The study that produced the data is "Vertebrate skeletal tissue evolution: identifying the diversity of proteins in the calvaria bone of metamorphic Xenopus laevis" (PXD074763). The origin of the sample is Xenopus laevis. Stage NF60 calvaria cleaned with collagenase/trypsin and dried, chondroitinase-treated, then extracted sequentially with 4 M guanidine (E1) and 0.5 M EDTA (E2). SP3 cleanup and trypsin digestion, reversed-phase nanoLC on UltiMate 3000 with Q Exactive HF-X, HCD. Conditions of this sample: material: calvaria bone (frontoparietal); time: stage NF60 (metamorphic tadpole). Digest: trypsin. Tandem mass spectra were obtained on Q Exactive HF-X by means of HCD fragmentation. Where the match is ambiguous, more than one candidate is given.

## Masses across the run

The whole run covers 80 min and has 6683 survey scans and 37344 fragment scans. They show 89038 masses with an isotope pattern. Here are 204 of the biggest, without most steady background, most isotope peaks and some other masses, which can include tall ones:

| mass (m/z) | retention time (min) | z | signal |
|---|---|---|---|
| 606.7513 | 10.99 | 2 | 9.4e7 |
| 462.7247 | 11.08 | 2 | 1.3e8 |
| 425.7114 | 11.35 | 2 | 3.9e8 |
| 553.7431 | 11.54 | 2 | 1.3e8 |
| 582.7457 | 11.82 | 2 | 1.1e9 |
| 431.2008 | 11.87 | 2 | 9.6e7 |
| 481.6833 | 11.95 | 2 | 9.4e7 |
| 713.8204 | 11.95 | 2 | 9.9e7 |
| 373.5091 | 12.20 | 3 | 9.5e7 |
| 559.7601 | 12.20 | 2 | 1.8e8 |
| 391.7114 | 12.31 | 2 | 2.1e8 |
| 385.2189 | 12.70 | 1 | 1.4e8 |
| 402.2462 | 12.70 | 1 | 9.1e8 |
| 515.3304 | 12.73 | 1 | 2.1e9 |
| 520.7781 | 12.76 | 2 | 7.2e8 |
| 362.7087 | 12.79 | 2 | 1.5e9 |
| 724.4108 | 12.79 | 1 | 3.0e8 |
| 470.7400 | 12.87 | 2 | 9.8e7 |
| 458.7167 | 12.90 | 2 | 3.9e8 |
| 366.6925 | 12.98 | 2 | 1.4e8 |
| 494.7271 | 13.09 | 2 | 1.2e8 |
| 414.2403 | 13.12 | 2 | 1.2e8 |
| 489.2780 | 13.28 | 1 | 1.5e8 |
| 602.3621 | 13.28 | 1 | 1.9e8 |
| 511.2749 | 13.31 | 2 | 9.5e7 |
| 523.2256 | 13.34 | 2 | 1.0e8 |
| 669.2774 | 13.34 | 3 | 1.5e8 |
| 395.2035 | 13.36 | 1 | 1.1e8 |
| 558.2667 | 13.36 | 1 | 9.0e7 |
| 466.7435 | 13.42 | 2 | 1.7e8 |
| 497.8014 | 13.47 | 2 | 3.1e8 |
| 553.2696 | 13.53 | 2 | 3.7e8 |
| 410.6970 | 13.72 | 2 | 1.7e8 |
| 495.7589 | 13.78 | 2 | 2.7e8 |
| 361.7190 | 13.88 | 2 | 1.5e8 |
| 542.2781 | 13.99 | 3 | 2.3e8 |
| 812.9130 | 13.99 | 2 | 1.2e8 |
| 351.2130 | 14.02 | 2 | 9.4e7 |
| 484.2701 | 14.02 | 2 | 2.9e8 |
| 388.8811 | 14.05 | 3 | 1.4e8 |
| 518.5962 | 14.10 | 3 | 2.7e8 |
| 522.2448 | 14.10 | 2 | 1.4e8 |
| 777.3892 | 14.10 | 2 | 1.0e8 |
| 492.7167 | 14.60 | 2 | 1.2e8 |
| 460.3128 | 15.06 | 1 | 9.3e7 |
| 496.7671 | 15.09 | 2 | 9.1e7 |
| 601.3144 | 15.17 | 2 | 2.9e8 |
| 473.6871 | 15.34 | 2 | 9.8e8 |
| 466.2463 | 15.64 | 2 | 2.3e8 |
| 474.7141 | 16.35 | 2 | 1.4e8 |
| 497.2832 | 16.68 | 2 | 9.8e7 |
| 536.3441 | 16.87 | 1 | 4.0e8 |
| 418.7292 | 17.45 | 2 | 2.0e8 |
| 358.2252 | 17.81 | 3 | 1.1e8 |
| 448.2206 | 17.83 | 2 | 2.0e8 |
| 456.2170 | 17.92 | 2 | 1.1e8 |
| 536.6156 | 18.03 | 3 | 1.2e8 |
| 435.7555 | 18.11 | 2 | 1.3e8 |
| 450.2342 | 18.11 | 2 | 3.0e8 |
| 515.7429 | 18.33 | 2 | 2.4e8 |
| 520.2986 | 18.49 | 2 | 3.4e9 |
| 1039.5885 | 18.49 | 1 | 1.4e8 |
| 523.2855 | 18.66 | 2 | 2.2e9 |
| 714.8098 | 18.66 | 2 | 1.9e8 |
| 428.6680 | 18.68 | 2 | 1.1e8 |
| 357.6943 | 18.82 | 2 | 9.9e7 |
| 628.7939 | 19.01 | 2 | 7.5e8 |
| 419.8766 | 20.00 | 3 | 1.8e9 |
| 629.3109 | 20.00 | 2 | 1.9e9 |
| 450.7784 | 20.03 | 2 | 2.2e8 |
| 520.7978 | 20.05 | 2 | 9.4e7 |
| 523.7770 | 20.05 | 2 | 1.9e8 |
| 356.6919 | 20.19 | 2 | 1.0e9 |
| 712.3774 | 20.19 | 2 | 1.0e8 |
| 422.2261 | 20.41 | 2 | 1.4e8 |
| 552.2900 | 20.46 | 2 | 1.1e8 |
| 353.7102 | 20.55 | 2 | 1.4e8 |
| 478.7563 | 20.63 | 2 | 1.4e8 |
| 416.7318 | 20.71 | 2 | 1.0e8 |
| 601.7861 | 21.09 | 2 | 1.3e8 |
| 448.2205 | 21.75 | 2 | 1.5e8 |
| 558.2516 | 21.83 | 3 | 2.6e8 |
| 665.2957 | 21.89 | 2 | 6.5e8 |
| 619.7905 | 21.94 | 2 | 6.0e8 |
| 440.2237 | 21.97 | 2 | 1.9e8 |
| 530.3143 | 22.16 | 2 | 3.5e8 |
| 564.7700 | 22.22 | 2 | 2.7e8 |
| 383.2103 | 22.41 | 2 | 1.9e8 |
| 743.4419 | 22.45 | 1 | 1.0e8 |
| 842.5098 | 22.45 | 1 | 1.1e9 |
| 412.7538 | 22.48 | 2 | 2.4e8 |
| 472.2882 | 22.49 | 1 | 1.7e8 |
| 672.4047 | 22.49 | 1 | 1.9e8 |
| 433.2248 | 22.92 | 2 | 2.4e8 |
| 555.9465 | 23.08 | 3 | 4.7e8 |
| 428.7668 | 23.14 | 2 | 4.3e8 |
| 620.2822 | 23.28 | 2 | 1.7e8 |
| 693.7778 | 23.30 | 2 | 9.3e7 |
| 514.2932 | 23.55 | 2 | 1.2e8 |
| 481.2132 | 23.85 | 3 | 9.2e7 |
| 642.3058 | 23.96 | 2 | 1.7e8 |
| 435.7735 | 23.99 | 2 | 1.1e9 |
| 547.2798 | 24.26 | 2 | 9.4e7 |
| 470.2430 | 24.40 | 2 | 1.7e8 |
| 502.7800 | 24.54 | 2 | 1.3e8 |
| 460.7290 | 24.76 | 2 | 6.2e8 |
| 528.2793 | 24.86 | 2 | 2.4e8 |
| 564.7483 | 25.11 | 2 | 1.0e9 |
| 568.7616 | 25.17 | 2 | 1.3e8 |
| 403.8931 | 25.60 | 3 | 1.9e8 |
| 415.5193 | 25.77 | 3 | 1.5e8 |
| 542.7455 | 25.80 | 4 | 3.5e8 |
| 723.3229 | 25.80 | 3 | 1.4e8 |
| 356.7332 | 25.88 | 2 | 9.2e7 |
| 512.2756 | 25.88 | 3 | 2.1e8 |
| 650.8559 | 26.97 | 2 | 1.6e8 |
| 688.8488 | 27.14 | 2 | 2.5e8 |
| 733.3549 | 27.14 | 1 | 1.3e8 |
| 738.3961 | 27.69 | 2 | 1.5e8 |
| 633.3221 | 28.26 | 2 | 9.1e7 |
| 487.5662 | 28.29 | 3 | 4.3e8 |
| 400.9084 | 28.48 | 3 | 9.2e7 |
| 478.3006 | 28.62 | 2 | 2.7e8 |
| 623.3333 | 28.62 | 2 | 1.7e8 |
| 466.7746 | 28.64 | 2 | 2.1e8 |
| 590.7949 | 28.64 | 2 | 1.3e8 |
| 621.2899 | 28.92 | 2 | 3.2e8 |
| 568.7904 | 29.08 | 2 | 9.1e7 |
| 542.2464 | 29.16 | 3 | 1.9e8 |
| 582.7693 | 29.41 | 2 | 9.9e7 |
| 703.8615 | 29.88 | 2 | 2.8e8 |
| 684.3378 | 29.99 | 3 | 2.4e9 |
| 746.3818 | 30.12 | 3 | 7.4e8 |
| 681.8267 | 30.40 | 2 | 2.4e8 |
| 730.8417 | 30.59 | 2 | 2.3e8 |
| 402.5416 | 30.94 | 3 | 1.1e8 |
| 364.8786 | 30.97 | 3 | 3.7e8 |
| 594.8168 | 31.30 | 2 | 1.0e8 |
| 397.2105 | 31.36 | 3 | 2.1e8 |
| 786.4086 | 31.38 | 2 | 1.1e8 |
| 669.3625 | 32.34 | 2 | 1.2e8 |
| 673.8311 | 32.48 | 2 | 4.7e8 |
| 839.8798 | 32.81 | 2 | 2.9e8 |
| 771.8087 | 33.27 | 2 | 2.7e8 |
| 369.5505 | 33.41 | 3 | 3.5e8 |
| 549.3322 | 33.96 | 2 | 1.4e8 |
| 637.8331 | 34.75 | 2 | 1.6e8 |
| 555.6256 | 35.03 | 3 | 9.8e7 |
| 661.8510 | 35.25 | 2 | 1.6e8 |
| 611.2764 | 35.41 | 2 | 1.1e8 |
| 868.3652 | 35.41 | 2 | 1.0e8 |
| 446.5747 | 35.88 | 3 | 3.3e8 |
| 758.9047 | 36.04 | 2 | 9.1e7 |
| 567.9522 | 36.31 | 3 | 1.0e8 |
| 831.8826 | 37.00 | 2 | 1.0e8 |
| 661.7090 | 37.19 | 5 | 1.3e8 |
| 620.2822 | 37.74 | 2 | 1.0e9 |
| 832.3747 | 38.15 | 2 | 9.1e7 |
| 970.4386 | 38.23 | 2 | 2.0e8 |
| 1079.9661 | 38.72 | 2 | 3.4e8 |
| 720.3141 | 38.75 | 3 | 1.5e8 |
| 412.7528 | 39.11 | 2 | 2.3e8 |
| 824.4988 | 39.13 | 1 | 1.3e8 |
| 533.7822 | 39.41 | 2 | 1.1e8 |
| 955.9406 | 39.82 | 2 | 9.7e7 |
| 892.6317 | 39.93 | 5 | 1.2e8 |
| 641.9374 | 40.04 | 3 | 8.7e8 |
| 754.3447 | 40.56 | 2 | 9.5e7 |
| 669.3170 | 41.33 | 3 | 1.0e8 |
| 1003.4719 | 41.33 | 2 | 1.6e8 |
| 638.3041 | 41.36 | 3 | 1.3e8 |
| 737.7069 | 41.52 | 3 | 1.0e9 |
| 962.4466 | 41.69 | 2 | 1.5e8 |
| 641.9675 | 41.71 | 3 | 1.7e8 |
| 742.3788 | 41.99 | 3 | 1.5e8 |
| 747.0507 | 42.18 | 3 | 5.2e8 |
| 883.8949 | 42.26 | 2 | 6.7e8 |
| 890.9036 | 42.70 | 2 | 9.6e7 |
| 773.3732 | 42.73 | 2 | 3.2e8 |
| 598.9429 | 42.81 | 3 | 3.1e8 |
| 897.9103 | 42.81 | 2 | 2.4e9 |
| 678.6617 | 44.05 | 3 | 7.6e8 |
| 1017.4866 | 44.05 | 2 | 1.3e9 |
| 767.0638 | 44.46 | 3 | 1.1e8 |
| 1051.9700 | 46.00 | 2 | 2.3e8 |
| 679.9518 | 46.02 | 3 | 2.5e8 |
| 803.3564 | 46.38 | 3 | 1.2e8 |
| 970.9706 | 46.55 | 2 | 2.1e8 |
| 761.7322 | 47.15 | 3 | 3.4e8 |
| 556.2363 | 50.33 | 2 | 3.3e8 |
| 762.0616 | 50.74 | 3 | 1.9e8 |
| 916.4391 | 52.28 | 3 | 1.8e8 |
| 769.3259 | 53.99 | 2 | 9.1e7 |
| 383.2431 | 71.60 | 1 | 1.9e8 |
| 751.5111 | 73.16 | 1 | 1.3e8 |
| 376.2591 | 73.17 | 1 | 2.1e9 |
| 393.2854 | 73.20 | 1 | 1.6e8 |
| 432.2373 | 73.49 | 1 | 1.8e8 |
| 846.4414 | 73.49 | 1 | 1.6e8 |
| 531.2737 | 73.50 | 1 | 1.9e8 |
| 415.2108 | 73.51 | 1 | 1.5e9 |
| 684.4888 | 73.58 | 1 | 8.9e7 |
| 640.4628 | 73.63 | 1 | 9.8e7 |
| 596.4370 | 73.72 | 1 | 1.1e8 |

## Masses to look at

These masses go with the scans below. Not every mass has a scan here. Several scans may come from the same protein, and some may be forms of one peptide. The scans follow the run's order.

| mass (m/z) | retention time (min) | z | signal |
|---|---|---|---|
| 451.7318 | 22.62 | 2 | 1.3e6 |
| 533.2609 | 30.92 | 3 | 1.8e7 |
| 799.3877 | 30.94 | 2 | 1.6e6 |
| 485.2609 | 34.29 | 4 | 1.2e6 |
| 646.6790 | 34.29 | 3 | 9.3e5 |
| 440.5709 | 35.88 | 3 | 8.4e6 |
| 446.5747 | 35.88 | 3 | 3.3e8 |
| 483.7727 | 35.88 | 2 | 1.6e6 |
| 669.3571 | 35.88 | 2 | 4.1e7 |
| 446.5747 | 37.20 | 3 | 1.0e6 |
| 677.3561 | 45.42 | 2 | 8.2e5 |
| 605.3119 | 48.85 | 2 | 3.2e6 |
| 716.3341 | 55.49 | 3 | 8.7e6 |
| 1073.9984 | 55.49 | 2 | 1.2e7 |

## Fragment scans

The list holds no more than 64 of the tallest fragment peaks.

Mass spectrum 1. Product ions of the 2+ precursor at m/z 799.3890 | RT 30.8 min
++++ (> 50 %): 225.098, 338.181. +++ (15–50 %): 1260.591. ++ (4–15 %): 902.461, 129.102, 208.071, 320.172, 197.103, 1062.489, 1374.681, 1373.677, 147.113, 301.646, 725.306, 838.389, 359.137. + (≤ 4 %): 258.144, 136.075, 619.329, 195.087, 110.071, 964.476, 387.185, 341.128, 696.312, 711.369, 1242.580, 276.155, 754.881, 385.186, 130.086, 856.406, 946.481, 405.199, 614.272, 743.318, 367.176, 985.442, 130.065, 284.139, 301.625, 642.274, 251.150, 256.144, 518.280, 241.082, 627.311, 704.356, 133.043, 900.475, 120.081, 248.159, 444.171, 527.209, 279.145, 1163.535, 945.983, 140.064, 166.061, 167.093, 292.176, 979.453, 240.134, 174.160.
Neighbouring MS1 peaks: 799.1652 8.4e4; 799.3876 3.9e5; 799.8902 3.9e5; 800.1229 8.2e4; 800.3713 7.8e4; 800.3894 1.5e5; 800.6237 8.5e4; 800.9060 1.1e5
Matched peaks:
m/z 147.113: y1+
m/z 276.155: y2+
m/z 405.199: y3+
m/z 518.280: y4+
m/z 619.329: y5+
m/z 902.461: y7+
m/z 1062.489: y8+
m/z 1163.535: y9+
m/z 1260.591: y10+
m/z 1373.677: y11+
m/z 225.098: b2+
m/z 338.181: b3+
m/z 696.312: b6+
m/z 979.453: b8+
m/z 129.102: y1-H2O+
m/z 130.086: y1-NH3+
m/z 258.144: y2-H2O+
m/z 387.185: y3-H2O+
m/z 1242.580: y10-H2O+
m/z 320.172: b3-H2O+
m/z 197.103: a2+
m/z 251.150: internal HL
m/z 256.144: internal PW-CO
m/z 284.139: internal PW
m/z 341.128: internal PTC[Carbamidomethyl]-H2O
m/z 359.137: internal PTC[Carbamidomethyl]
m/z 367.176: internal PWT-H2O
m/z 385.186: internal PWT
m/z 444.171: internal C[Carbamidomethyl]PW
m/z 627.311: internal PWTIE
m/z 642.274: internal PTC[Carbamidomethyl]PW
m/z 743.318: internal PTC[Carbamidomethyl]PWT
m/z 110.071: imm(H)
m/z 133.043: imm(C(cam))
m/z 1374.681: y11+ iso1
Suggested sequence: SHLPTC[Carbamidomethyl]PWTIEEK, 0.99
From: Cystatin domain-containing protein (XELAEV_18029648mg, A0A974HHY9)

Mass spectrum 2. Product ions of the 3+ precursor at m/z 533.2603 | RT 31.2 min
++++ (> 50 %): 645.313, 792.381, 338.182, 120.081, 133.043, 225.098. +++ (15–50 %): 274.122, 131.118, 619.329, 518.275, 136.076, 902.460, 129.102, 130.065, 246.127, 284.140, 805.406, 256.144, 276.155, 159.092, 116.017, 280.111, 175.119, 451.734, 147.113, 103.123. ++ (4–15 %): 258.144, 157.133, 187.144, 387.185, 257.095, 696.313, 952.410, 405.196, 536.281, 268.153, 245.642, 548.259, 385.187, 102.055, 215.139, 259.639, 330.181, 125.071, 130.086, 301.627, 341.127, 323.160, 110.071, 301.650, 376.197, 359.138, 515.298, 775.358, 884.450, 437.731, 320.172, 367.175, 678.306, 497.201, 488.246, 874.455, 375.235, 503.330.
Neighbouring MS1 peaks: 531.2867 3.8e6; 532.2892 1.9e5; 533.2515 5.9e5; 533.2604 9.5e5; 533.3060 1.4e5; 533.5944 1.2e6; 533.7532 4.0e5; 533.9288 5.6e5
The same neutral mass as scan 1, in a different charge state and at about the same time. Recurring here: that scan's b2+, b3+, b6+, y1+, y2+, y3+, y5+ and y7+.
Matched peaks:
m/z 147.113: y1+
m/z 276.155: y2+
m/z 405.196: y3+
m/z 619.329: y5+
m/z 805.406: y6+
m/z 902.460: y7+
m/z 451.734: y7++
m/z 225.098: b2+
m/z 338.182: b3+
m/z 536.281: b5+
m/z 696.313: b6+
m/z 129.102: y1-H2O+
m/z 130.086: y1-NH3+
m/z 258.144: y2-H2O+
m/z 387.185: y3-H2O+
m/z 884.450: y7-H2O+
m/z 320.172: b3-H2O+
m/z 259.639: b5-H2O++
m/z 678.306: b6-H2O+
m/z 775.358: b7-H2O+
m/z 341.127: internal PTC[Carbamidomethyl]-H2O
m/z 359.138: internal PTC[Carbamidomethyl]
m/z 367.175: internal PWT-H2O
m/z 385.187: internal PWT
m/z 102.055: imm(E)
m/z 110.071: imm(H)
m/z 133.043: imm(C(cam))
m/z 159.092: imm(W)
Suggested sequence: SHLPTC[Carbamidomethyl]PWTIEEK, 0.99
From: Cystatin domain-containing protein (XELAEV_18029648mg, A0A974HHY9)

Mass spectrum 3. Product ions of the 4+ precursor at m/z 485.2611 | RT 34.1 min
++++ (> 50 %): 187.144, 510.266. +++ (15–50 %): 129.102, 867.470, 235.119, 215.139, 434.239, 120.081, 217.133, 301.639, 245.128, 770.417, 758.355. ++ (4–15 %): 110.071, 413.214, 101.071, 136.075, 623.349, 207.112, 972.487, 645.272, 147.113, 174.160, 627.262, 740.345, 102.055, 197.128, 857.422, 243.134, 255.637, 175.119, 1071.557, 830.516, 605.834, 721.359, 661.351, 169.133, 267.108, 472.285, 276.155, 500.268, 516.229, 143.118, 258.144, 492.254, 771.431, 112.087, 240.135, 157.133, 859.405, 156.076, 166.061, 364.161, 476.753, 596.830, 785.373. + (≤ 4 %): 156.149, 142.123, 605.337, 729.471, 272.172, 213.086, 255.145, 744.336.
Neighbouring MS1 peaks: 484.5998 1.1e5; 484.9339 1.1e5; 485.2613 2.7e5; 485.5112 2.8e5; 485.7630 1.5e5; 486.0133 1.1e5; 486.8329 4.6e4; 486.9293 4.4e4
Matched peaks:
m/z 147.113: y1+
m/z 276.155: y2+
m/z 413.214: y3+
m/z 207.112: y3++
m/z 510.266: y4+
m/z 255.637: y4++
m/z 623.349: y5+
m/z 770.417: y6+
m/z 867.470: y7+
m/z 434.239: y7++
m/z 215.139: b2+
m/z 859.405: b7+
m/z 972.487: b8+
m/z 1071.557: b9+
m/z 129.102: y1-H2O+
m/z 258.144: y2-H2O+
m/z 492.254: y4-H2O+
m/z 605.337: y5-H2O+
m/z 197.128: b2-H2O+
m/z 187.144: a2+
m/z 217.133: internal PF-CO
m/z 235.119: internal PH
m/z 243.134: internal IE
m/z 245.128: internal PF
m/z 267.108: internal HE
m/z 364.161: internal PHE
m/z 500.268: internal IEEK
m/z 516.229: internal EEKE
m/z 102.055: imm(E)
m/z 110.071: imm(H)
m/z 120.081: imm(F)
Suggested sequence: TIEEKEEIVPFLPHEK, 0.99
From: Cystatin domain-containing protein (XELAEV_18029648mg, A0A974HHY9)

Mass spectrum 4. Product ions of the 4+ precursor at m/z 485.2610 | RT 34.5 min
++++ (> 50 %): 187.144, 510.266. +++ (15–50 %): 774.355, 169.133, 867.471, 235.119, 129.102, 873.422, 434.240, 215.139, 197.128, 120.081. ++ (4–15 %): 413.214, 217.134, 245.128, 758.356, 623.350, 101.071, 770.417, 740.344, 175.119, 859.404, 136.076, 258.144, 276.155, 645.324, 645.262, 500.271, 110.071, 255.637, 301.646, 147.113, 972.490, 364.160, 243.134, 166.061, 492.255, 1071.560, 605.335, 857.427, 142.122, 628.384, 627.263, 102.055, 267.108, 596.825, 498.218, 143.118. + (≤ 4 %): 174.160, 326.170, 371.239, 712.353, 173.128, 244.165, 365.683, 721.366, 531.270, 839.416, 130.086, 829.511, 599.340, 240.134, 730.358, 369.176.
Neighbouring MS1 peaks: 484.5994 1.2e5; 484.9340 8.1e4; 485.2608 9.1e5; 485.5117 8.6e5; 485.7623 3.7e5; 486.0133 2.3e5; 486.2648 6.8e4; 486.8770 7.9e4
The same precursor as scan 3 and at about the same time. The peaks in common include scan 3's y2+, y3+, y4+, y4++, y5+, y6+, y7+ and y7++.
Matched peaks:
m/z 147.113: y1+
m/z 276.155: y2+
m/z 413.214: y3+
m/z 510.266: y4+
m/z 255.637: y4++
m/z 623.350: y5+
m/z 770.417: y6+
m/z 867.471: y7+
m/z 434.240: y7++
m/z 215.139: b2+
m/z 730.358: b6+
m/z 365.683: b6++
m/z 859.404: b7+
m/z 972.490: b8+
m/z 1071.560: b9+
m/z 129.102: y1-H2O+
m/z 130.086: y1-NH3+
m/z 258.144: y2-H2O+
m/z 492.255: y4-H2O+
m/z 605.335: y5-H2O+
m/z 197.128: b2-H2O+
m/z 326.170: b3-H2O+
m/z 712.353: b6-H2O+
m/z 187.144: a2+
m/z 217.134: internal PF-CO
m/z 235.119: internal PH
m/z 243.134: internal IE
m/z 245.128: internal PF
m/z 267.108: internal HE
m/z 364.160: internal PHE
m/z 500.271: internal IEEK
m/z 721.366: internal PFLPHE
m/z 102.055: imm(E)
m/z 110.071: imm(H)
m/z 120.081: imm(F)
Suggested sequence: TIEEKEEIVPFLPHEK, 0.99
From: Cystatin domain-containing protein (XELAEV_18029648mg, A0A974HHY9)

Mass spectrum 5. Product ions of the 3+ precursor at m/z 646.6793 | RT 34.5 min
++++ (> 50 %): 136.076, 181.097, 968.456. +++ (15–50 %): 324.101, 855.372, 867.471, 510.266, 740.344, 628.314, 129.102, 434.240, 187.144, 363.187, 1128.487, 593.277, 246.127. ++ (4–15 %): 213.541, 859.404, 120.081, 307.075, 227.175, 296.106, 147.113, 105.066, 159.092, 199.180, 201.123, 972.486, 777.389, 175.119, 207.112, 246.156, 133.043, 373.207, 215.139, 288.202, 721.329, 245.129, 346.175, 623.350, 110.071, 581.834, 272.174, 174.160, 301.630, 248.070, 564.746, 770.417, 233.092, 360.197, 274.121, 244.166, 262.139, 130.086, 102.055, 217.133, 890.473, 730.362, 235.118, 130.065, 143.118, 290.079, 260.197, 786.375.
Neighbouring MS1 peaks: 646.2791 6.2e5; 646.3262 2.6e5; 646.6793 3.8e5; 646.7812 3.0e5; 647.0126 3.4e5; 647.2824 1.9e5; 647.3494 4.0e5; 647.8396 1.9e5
Same neutral mass as scan 3, at another charge and at about the same time. The peaks in common include that scan's b8+, y1+, y3++, y4+, y5+, y6+, y7+ and y7++.
Matched peaks:
m/z 147.113: y1+
m/z 207.112: y3++
m/z 510.266: y4+
m/z 623.350: y5+
m/z 770.417: y6+
m/z 867.471: y7+
m/z 434.240: y7++
m/z 215.139: b2+
m/z 730.362: b6+
m/z 859.404: b7+
m/z 972.486: b8+
m/z 129.102: y1-H2O+
m/z 130.086: y1-NH3+
m/z 187.144: a2+
m/z 102.055: imm(E)
m/z 110.071: imm(H)
m/z 120.081: imm(F)
Suggested sequence: TIEEKEEIVPFLPHEK, 0.99
From: Cystatin domain-containing protein (XELAEV_18029648mg, A0A974HHY9)

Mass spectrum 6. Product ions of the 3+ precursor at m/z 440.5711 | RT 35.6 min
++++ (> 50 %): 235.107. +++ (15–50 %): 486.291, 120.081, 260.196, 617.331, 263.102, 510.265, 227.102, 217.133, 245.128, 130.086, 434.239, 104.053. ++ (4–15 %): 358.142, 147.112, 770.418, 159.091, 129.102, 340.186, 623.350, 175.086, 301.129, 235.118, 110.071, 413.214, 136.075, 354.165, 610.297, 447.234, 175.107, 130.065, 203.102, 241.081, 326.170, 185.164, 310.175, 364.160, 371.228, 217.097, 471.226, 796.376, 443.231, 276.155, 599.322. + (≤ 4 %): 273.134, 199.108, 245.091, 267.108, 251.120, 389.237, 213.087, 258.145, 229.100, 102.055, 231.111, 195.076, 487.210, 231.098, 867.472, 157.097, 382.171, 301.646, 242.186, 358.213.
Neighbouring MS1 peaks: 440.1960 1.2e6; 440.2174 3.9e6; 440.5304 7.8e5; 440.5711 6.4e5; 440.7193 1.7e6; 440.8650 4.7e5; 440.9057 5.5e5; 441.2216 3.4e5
Matched peaks:
m/z 147.112: y1+
m/z 276.155: y2+
m/z 413.214: y3+
m/z 510.265: y4+
m/z 623.350: y5+
m/z 770.418: y6+
m/z 867.472: y7+
m/z 434.239: y7++
m/z 241.081: b2+
m/z 354.165: b3+
m/z 129.102: y1-H2O+
m/z 130.086: y1-NH3+
m/z 258.145: y2-H2O+
m/z 102.055: a1+
m/z 213.087: a2+
m/z 326.170: a3+
m/z 358.213: internal PFL
m/z 364.160: internal PHE
m/z 110.071: imm(H)
m/z 120.081: imm(F)
Suggested sequence: EE[Dehydrated]IVPFLPHEK, 0.45; alternatively E[Dehydrated]EIVPFLPHEK, 0.45
From: Cystatin domain-containing protein (XELAEV_18029648mg, A0A974HHY9)

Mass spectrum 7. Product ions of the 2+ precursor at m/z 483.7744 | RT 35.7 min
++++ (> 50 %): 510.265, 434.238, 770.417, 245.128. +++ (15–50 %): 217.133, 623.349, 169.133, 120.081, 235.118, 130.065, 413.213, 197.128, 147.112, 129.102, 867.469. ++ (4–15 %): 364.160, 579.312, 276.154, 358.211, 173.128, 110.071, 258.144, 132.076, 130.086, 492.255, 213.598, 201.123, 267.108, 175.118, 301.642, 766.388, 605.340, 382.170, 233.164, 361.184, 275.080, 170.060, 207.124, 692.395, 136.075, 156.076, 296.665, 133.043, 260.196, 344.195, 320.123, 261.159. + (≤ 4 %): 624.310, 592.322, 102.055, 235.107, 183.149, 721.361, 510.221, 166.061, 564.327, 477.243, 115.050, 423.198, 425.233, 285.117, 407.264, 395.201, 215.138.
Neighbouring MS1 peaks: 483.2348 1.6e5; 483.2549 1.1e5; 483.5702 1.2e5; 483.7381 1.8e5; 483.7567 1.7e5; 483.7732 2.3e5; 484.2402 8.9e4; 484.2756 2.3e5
Against scan 4, this peptide measures about 971.48 Da lighter. The peaks in common include scan 4's y1+, y2+, y3+, y4+, y5+, y6+, y7+ and y7++.
Matched peaks:
m/z 147.112: y1+
m/z 276.154: y2+
m/z 413.213: y3+
m/z 510.265: y4+
m/z 623.349: y5+
m/z 770.417: y6+
m/z 867.469: y7+
m/z 434.238: y7++
m/z 197.128: b2+
m/z 344.195: b3+
m/z 129.102: y1-H2O+
m/z 130.086: y1-NH3+
m/z 258.144: y2-H2O+
m/z 395.201: y3-H2O+
m/z 492.255: y4-H2O+
m/z 605.340: y5-H2O+
m/z 425.233: y7-H2O++
m/z 169.133: a2+
m/z 207.124: internal PH-CO
m/z 217.133: internal PF-CO
m/z 233.164: internal FL-CO
m/z 235.118: internal PH
m/z 245.128: internal PF
m/z 261.159: internal FL
m/z 267.108: internal HE
m/z 358.211: internal PFL
m/z 364.160: internal PHE
m/z 477.243: internal LPHE
m/z 592.322: internal PFLPH
m/z 721.361: internal PFLPHE
m/z 102.055: imm(E)
m/z 110.071: imm(H)
m/z 120.081: imm(F)
Suggested sequence: VPFLPHEK, 0.99
From: Cystatin domain-containing protein (XELAEV_18029648mg, A0A974HHY9)

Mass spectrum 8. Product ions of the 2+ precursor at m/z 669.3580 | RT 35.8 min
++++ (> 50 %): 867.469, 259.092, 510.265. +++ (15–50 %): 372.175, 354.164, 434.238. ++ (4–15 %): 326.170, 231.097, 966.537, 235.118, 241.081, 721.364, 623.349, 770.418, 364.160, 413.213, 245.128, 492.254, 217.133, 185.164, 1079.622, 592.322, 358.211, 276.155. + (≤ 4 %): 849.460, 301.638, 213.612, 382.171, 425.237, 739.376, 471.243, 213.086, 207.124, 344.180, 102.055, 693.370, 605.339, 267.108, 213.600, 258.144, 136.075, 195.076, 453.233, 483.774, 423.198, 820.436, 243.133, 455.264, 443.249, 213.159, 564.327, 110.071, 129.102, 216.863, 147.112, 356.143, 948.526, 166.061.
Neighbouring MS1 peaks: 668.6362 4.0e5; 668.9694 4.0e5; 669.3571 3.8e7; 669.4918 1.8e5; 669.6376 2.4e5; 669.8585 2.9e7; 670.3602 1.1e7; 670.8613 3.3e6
Compared with scan 7, this peptide measures about 371.17 Da heavier. The two peak together, so the shorter may have broken off the longer in the ion source. Recurring here: that scan's y1+, y2+, y3+, y4+, y5+, y6+, y7+ and y7++.
Matched peaks:
m/z 147.112: y1+
m/z 276.155: y2+
m/z 413.213: y3+
m/z 510.265: y4+
m/z 623.349: y5+
m/z 770.418: y6+
m/z 867.469: y7+
m/z 434.238: y7++
m/z 966.537: y8+
m/z 483.774: y8++
m/z 1079.622: y9+
m/z 259.092: b2+
m/z 372.175: b3+
m/z 471.243: b4+
m/z 129.102: y1-H2O+
m/z 258.144: y2-H2O+
m/z 492.254: y4-H2O+
m/z 605.339: y5-H2O+
m/z 849.460: y7-H2O+
m/z 425.237: y7-H2O++
m/z 948.526: y8-H2O+
m/z 241.081: b2-H2O+
m/z 354.164: b3-H2O+
m/z 453.233: b4-H2O+
m/z 102.055: a1+
m/z 231.097: a2+
m/z 344.180: a3+
m/z 443.249: a4+
m/z 185.164: internal IV-CO
m/z 207.124: internal PH-CO
m/z 213.159: internal IV
m/z 217.133: internal PF-CO
m/z 235.118: internal PH
m/z 243.133: internal EI
m/z 245.128: internal PF
m/z 267.108: internal HE
m/z 358.211: internal PFL
m/z 364.160: internal PHE
m/z 455.264: internal PFLP
m/z 592.322: internal PFLPH
m/z 721.364: internal PFLPHE
m/z 110.071: imm(H)
Suggested sequence: EEIVPFLPHEK, 0.99
From: Cystatin domain-containing protein (XELAEV_18029648mg, A0A974HHY9)

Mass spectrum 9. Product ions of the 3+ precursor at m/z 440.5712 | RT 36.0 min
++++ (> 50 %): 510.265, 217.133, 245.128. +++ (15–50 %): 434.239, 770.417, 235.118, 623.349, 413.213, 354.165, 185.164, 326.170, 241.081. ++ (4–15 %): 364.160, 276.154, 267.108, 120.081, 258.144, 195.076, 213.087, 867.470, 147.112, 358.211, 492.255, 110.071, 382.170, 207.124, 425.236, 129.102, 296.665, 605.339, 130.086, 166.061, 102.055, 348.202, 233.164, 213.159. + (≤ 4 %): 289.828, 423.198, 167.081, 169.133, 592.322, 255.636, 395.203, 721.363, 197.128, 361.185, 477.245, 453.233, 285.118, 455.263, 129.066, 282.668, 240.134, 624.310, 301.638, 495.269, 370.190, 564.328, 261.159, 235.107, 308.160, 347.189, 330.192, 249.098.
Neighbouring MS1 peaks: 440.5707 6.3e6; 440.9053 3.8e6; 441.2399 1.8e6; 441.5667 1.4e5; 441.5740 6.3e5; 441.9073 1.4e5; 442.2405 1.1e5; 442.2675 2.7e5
Matched peaks:
m/z 147.112: y1+
m/z 276.154: y2+
m/z 413.213: y3+
m/z 510.265: y4+
m/z 255.636: y4++
m/z 623.349: y5+
m/z 770.417: y6+
m/z 867.470: y7+
m/z 434.239: y7++
m/z 241.081: b2+
m/z 354.165: b3+
m/z 453.233: b4+
m/z 129.102: y1-H2O+
m/z 130.086: y1-NH3+
m/z 258.144: y2-H2O+
m/z 395.203: y3-H2O+
m/z 492.255: y4-H2O+
m/z 605.339: y5-H2O+
m/z 425.236: y7-H2O++
m/z 102.055: a1+
m/z 213.087: a2+
m/z 326.170: a3+
m/z 169.133: internal VP-CO
m/z 185.164: internal IV-CO
m/z 197.128: internal VP
m/z 207.124: internal PH-CO
m/z 213.159: internal IV
m/z 217.133: internal PF-CO
m/z 233.164: internal FL-CO
m/z 235.118: internal PH
m/z 245.128: internal PF
m/z 249.098: internal HE-H2O
m/z 261.159: internal FL
m/z 267.108: internal HE
m/z 348.202: internal LPH
m/z 358.211: internal PFL
m/z 364.160: internal PHE
m/z 455.263: internal PFLP
m/z 477.245: internal LPHE
m/z 495.269: internal FLPH
m/z 592.322: internal PFLPH
m/z 721.363: internal PFLPHE
m/z 110.071: imm(H)
m/z 120.081: imm(F)
Suggested sequence: EE[Dehydrated]IVPFLPHEK, 0.45; alternatively E[Dehydrated]EIVPFLPHEK, 0.45
From: Cystatin domain-containing protein (XELAEV_18029648mg, A0A974HHY9)

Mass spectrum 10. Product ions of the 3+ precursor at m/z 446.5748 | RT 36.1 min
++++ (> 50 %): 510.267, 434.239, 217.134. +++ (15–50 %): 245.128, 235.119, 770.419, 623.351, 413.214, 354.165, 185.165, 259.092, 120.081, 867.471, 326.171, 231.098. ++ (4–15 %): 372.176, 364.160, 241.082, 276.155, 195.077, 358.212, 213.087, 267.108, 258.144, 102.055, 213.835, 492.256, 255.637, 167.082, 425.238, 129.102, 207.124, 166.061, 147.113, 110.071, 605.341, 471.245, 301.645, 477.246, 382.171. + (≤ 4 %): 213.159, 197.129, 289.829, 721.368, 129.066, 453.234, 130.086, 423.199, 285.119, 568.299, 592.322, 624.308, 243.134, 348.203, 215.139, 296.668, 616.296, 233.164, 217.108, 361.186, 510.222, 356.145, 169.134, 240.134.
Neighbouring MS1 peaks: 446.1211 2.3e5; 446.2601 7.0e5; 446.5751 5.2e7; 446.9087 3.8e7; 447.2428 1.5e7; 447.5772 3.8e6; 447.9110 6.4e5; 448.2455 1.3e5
Same neutral mass as scan 8, in a different charge state and at about the same time. The peaks in common include that scan's y1+, y2+, y3+, y4+, y5+, y6+, y7+ and y7++.
Matched peaks:
m/z 147.113: y1+
m/z 276.155: y2+
m/z 413.214: y3+
m/z 510.267: y4+
m/z 255.637: y4++
m/z 623.351: y5+
m/z 770.419: y6+
m/z 867.471: y7+
m/z 434.239: y7++
m/z 259.092: b2+
m/z 372.176: b3+
m/z 471.245: b4+
m/z 568.299: b5+
m/z 129.102: y1-H2O+
m/z 130.086: y1-NH3+
m/z 258.144: y2-H2O+
m/z 492.256: y4-H2O+
m/z 605.341: y5-H2O+
m/z 425.238: y7-H2O++
m/z 241.082: b2-H2O+
m/z 354.165: b3-H2O+
m/z 453.234: b4-H2O+
m/z 102.055: a1+
m/z 231.098: a2+
m/z 169.134: internal VP-CO
m/z 185.165: internal IV-CO
m/z 197.129: internal VP
m/z 207.124: internal PH-CO
m/z 213.159: internal IV
m/z 215.139: internal EI-CO
m/z 217.134: internal PF-CO
m/z 235.119: internal PH
m/z 243.134: internal EI
m/z 245.128: internal PF
m/z 267.108: internal HE
m/z 348.203: internal LPH
m/z 358.212: internal PFL
m/z 364.160: internal PHE
m/z 477.246: internal LPHE
m/z 592.322: internal PFLPH
m/z 721.368: internal PFLPHE
m/z 110.071: imm(H)
m/z 120.081: imm(F)
Suggested sequence: EEIVPFLPHEK, 0.99
From: Cystatin domain-containing protein (XELAEV_18029648mg, A0A974HHY9)

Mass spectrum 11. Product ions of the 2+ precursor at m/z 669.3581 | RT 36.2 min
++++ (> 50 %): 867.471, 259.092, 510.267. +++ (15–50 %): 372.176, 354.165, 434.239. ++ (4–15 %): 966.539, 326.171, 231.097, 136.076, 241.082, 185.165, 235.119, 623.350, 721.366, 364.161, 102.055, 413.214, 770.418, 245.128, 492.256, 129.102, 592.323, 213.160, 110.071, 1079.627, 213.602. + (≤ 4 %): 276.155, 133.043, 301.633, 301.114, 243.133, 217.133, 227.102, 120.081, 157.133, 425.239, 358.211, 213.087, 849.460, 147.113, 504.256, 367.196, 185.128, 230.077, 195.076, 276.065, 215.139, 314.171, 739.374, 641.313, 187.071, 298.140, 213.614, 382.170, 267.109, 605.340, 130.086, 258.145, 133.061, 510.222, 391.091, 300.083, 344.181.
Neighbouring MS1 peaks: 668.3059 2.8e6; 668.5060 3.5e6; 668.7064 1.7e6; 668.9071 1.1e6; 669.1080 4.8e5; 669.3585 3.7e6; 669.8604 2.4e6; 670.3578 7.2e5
Same precursor as scan 8 and at about the same time. Shared peaks include that scan's y3+, y4+, y5+, y6+, y7+, y7++, y8+ and y9+.
Matched peaks:
m/z 147.113: y1+
m/z 276.155: y2+
m/z 413.214: y3+
m/z 510.267: y4+
m/z 623.350: y5+
m/z 770.418: y6+
m/z 867.471: y7+
m/z 434.239: y7++
m/z 966.539: y8+
m/z 1079.627: y9+
m/z 259.092: b2+
m/z 372.176: b3+
m/z 129.102: y1-H2O+
m/z 130.086: y1-NH3+
m/z 258.145: y2-H2O+
m/z 492.256: y4-H2O+
m/z 605.340: y5-H2O+
m/z 849.460: y7-H2O+
m/z 241.082: b2-H2O+
m/z 354.165: b3-H2O+
m/z 102.055: a1+
m/z 231.097: a2+
m/z 344.181: a3+
m/z 185.165: internal IV-CO
m/z 213.160: internal IV
m/z 215.139: internal EI-CO
m/z 217.133: internal PF-CO
m/z 235.119: internal PH
m/z 243.133: internal EI
m/z 245.128: internal PF
m/z 267.109: internal HE
m/z 358.211: internal PFL
m/z 364.161: internal PHE
m/z 592.323: internal PFLPH
m/z 721.366: internal PFLPHE
m/z 110.071: imm(H)
m/z 120.081: imm(F)
Suggested sequence: EEIVPFLPHEK, 0.99
From: Cystatin domain-containing protein (XELAEV_18029648mg, A0A974HHY9)

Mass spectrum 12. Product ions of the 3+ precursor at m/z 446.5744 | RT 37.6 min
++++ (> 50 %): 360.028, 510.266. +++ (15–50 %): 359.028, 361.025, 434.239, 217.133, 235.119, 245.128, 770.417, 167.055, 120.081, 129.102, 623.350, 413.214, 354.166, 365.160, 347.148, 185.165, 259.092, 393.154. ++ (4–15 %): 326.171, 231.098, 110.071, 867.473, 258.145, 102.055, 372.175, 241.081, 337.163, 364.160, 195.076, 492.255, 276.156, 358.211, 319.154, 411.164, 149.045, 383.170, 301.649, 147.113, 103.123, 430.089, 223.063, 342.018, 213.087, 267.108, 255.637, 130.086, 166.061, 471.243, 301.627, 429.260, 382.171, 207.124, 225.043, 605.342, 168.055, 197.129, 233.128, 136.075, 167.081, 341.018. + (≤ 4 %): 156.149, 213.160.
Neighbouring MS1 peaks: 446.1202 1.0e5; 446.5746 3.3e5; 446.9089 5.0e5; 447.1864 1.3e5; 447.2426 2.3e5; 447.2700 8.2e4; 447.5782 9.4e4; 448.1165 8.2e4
The same neutral mass as scan 8, at another charge, but 2 min later. The peaks in common include scan 8's y1+, y2+, y3+, y4+, y5+, y6+, y7+ and y7++.
Matched peaks:
m/z 147.113: y1+
m/z 276.156: y2+
m/z 413.214: y3+
m/z 510.266: y4+
m/z 255.637: y4++
m/z 623.350: y5+
m/z 770.417: y6+
m/z 867.473: y7+
m/z 434.239: y7++
m/z 259.092: b2+
m/z 372.175: b3+
m/z 471.243: b4+
m/z 129.102: y1-H2O+
m/z 130.086: y1-NH3+
m/z 258.145: y2-H2O+
m/z 492.255: y4-H2O+
m/z 605.342: y5-H2O+
m/z 241.081: b2-H2O+
m/z 354.166: b3-H2O+
m/z 102.055: a1+
m/z 231.098: a2+
m/z 358.211: internal PFL
m/z 364.160: internal PHE
m/z 110.071: imm(H)
m/z 120.081: imm(F)
Suggested sequence: EEIVPFLPHEK, 0.99
From: Cystatin domain-containing protein (XELAEV_18029648mg, A0A974HHY9)

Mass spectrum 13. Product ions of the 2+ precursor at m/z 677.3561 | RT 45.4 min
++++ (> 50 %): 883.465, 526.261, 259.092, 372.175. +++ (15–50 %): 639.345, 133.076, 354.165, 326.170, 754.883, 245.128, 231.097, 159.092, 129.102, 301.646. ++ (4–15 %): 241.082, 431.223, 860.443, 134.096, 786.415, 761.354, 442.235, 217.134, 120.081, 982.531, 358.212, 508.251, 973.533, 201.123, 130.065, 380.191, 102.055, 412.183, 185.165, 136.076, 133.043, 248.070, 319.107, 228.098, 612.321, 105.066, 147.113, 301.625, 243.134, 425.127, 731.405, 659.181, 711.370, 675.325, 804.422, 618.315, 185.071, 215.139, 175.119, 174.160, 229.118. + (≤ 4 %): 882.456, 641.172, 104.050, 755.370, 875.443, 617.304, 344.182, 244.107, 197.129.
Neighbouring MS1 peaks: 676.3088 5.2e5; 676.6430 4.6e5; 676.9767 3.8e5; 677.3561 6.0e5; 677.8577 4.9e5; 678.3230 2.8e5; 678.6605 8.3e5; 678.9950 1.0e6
Matched peaks:
m/z 147.113: y1+
m/z 526.261: y4+
m/z 639.345: y5+
m/z 786.415: y6+
m/z 883.465: y7+
m/z 442.235: y7++
m/z 982.531: y8+
m/z 259.092: b2+
m/z 372.175: b3+
m/z 129.102: y1-H2O+
m/z 508.251: y4-H2O+
m/z 241.082: b2-H2O+
m/z 354.165: b3-H2O+
m/z 102.055: a1+
m/z 231.097: a2+
m/z 344.182: a3+
m/z 197.129: internal VP
m/z 215.139: internal EI-CO
m/z 217.134: internal PF-CO
m/z 243.134: internal EI
m/z 245.128: internal PF
m/z 358.212: internal PFL
m/z 120.081: imm(F)
Suggested sequence: EEIVPFLP[Oxidation]HEK, 0.40; alternatively EEIVPFLPH[Oxidation]EK, 0.30
From: Cystatin domain-containing protein (XELAEV_18029648mg, A0A974HHY9), if the peptide is right

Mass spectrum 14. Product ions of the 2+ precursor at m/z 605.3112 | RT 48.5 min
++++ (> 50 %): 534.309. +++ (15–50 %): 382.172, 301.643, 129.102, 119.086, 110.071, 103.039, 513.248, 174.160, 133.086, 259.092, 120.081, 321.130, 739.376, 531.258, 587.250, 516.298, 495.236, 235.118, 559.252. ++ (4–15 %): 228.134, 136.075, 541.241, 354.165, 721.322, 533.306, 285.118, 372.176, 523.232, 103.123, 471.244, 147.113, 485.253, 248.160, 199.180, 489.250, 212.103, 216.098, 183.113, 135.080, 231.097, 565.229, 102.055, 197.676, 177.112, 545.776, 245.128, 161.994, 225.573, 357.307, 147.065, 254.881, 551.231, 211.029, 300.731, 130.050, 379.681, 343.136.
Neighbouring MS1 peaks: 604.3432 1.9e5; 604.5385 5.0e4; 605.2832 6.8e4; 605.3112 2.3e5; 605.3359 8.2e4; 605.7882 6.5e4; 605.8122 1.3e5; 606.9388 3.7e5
Against scan 12, this peptide measures about 128.09 Da lighter. The peaks in common include that scan's b2+, b3+ and b4+. Shifted by that mass: scan 12's y3+ to 285.118 (y2+ here), y4+ to 382.172 (y3+ here), y7+ to 739.376 (y6+ here).
Matched peaks:
m/z 285.118: y2+
m/z 382.172: y3+
m/z 739.376: y6+
m/z 259.092: b2+
m/z 372.176: b3+
m/z 471.244: b4+
m/z 130.050: y1-H2O+
m/z 354.165: b3-H2O+
m/z 102.055: a1+
m/z 231.097: a2+
m/z 110.071: imm(H)
m/z 120.081: imm(F)
Suggested sequence: EEIVPFLPHE, 0.98
From: Cystatin domain-containing protein (XELAEV_18029648mg, A0A974HHY9)

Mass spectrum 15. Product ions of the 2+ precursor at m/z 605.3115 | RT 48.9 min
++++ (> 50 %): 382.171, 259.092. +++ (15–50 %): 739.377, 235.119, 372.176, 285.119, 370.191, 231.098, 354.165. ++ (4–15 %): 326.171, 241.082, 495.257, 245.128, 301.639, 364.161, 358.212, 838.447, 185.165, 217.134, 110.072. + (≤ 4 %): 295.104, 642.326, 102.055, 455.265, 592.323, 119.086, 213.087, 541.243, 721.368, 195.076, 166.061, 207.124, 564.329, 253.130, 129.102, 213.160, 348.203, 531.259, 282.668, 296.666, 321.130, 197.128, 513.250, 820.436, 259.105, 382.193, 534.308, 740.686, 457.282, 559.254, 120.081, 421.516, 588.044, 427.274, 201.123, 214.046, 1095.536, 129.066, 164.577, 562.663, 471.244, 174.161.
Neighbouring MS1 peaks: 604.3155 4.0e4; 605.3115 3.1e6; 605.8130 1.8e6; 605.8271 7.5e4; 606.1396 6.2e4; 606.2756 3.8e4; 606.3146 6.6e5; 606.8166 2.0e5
The same precursor as scan 14 and at about the same time. The peaks in common include scan 14's b2+, b3+, b4+, y2+, y3+ and y6+.
Matched peaks:
m/z 285.119: y2+
m/z 382.171: y3+
m/z 495.257: y4+
m/z 642.326: y5+
m/z 739.377: y6+
m/z 370.191: y6++
m/z 838.447: y7+
m/z 259.092: b2+
m/z 372.176: b3+
m/z 471.244: b4+
m/z 364.161: y3-H2O+
m/z 721.368: y6-H2O+
m/z 820.436: y7-H2O+
m/z 241.082: b2-H2O+
m/z 354.165: b3-H2O+
m/z 102.055: a1+
m/z 231.098: a2+
m/z 185.165: internal IV-CO
m/z 197.128: internal VP
m/z 207.124: internal PH-CO
m/z 213.160: internal IV
m/z 217.134: internal PF-CO
m/z 235.119: internal PH
m/z 245.128: internal PF
m/z 348.203: internal LPH
m/z 358.212: internal PFL
m/z 455.265: internal PFLP
m/z 457.282: internal IVPF
m/z 592.323: internal PFLPH
m/z 110.072: imm(H)
m/z 120.081: imm(F)
Suggested sequence: EEIVPFLPHE, 0.99
From: Cystatin domain-containing protein (XELAEV_18029648mg, A0A974HHY9)

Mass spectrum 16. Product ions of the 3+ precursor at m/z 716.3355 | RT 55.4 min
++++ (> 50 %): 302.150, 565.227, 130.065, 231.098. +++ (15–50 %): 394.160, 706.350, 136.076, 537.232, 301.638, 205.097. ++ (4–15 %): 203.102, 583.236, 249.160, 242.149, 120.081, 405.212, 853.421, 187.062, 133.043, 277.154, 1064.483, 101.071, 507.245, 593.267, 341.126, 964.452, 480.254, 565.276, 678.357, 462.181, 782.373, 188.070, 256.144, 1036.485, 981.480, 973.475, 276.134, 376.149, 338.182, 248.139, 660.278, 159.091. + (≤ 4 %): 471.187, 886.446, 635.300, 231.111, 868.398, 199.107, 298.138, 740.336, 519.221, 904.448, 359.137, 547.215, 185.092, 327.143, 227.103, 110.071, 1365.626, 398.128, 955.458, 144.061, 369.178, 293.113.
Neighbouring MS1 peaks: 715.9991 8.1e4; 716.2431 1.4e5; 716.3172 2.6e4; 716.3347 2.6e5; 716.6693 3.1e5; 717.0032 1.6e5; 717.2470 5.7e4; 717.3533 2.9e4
Matched peaks:
m/z 205.097: y1+
m/z 302.150: y2+
m/z 462.181: y3+
m/z 660.278: y5+
m/z 1365.626: y12+
m/z 231.098: b2+
m/z 394.160: b3+
m/z 507.245: b4+
m/z 635.300: b5+
m/z 782.373: b6+
m/z 376.149: b3-H2O+
m/z 203.102: a2+
m/z 298.138: internal PEA
m/z 338.182: internal SHL
m/z 341.126: internal PTC[Carbamidomethyl]-H2O
m/z 359.137: internal PTC[Carbamidomethyl]
m/z 369.178: internal PEAA
m/z 405.212: internal YIQ
m/z 593.267: internal PEAASH
m/z 101.071: imm(Q)
m/z 110.071: imm(H)
m/z 120.081: imm(F)
m/z 133.043: imm(C(cam))
m/z 136.076: imm(Y)
m/z 159.091: imm(W)
Suggested sequence: TEYIQFPEAASHLPTC[Carbamidomethyl]PW, 0.99
From: Cystatin domain-containing protein (XELAEV_18029648mg, A0A974HHY9)

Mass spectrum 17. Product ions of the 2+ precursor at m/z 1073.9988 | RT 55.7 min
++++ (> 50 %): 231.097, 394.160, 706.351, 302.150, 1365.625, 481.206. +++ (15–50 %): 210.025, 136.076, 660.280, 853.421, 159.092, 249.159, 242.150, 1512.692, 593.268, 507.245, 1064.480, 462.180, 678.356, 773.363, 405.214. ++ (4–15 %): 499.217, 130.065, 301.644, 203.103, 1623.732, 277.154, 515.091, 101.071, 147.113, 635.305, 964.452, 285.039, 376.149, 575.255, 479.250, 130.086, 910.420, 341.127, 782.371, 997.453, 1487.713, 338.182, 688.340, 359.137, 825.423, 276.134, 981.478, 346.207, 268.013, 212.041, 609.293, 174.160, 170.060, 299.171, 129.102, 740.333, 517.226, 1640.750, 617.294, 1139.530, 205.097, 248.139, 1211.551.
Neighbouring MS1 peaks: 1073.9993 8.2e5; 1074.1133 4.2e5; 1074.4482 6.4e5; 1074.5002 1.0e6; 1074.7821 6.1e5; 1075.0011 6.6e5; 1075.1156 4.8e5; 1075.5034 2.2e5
The same neutral mass as scan 16, at another charge and at about the same time. The peaks in common include that scan's b4+, b5+, b6+, y1+, y2+, y3+, y5+ and y12+.
Matched peaks:
m/z 205.097: y1+
m/z 302.150: y2+
m/z 462.180: y3+
m/z 660.280: y5+
m/z 773.363: y6+
m/z 910.420: y7+
m/z 997.453: y8+
m/z 1139.530: y10+
m/z 1365.625: y12+
m/z 1512.692: y13+
m/z 1640.750: y14+
m/z 231.097: b2+
m/z 394.160: b3+
m/z 507.245: b4+
m/z 635.305: b5+
m/z 782.371: b6+
m/z 1487.713: b13+
m/z 1623.732: y14-NH3+
m/z 376.149: b3-H2O+
m/z 617.294: b5-H2O+
m/z 203.103: a2+
m/z 479.250: a4+
m/z 242.150: internal IQ
m/z 248.139: internal QF-CO
m/z 249.159: internal YI-CO
m/z 276.134: internal QF
m/z 277.154: internal YI
m/z 338.182: internal SHL
m/z 341.127: internal PTC[Carbamidomethyl]-H2O
m/z 359.137: internal PTC[Carbamidomethyl]
m/z 405.214: internal YIQ
m/z 593.268: internal PEAASH
m/z 101.071: imm(Q)
m/z 136.076: imm(Y)
m/z 159.092: imm(W)
Suggested sequence: TEYIQFPEAASHLPTC[Carbamidomethyl]PW, 0.99
From: Cystatin domain-containing protein (XELAEV_18029648mg, A0A974HHY9)

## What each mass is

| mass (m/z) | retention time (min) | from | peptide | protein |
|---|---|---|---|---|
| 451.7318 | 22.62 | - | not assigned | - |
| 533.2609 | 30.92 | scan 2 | SHLPTC[Carbamidomethyl]PWTIEEK | Cystatin domain-containing protein (A0A974HHY9) |
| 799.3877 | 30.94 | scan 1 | SHLPTC[Carbamidomethyl]PWTIEEK | Cystatin domain-containing protein (A0A974HHY9) |
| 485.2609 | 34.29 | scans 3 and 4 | TIEEKEEIVPFLPHEK | Cystatin domain-containing protein (A0A974HHY9) |
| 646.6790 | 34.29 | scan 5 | TIEEKEEIVPFLPHEK | Cystatin domain-containing protein (A0A974HHY9) |
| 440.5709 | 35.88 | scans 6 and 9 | EE[Dehydrated]IVPFLPHEK (site uncertain) | Cystatin domain-containing protein (A0A974HHY9) |
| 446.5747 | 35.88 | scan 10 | EEIVPFLPHEK | Cystatin domain-containing protein (A0A974HHY9) |
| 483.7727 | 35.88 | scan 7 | VPFLPHEK | Cystatin domain-containing protein (A0A974HHY9) |
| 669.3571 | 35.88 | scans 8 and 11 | EEIVPFLPHEK | Cystatin domain-containing protein (A0A974HHY9) |
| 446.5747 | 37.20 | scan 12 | EEIVPFLPHEK | Cystatin domain-containing protein (A0A974HHY9) |
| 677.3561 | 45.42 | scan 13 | EEIVPFLP[Oxidation]HEK (only a guess) | Cystatin domain-containing protein (A0A974HHY9), if the peptide is right |
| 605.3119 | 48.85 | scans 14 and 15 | EEIVPFLPHE | Cystatin domain-containing protein (A0A974HHY9) |
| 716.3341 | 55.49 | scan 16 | TEYIQFPEAASHLPTC[Carbamidomethyl]PW | Cystatin domain-containing protein (A0A974HHY9) |
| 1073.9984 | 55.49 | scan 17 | TEYIQFPEAASHLPTC[Carbamidomethyl]PW | Cystatin domain-containing protein (A0A974HHY9) |

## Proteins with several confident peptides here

- Scans 1, 2, 3, 4, 5, 6, 7, 8, 9, 10, 11, 12, 14, 15, 16 and 17: 6 peptides of Cystatin domain-containing protein (XELAEV_18029648mg, A0A974HHY9). These scans cover residues 439-472 of its 472 residues. Scan 13 may belong here too.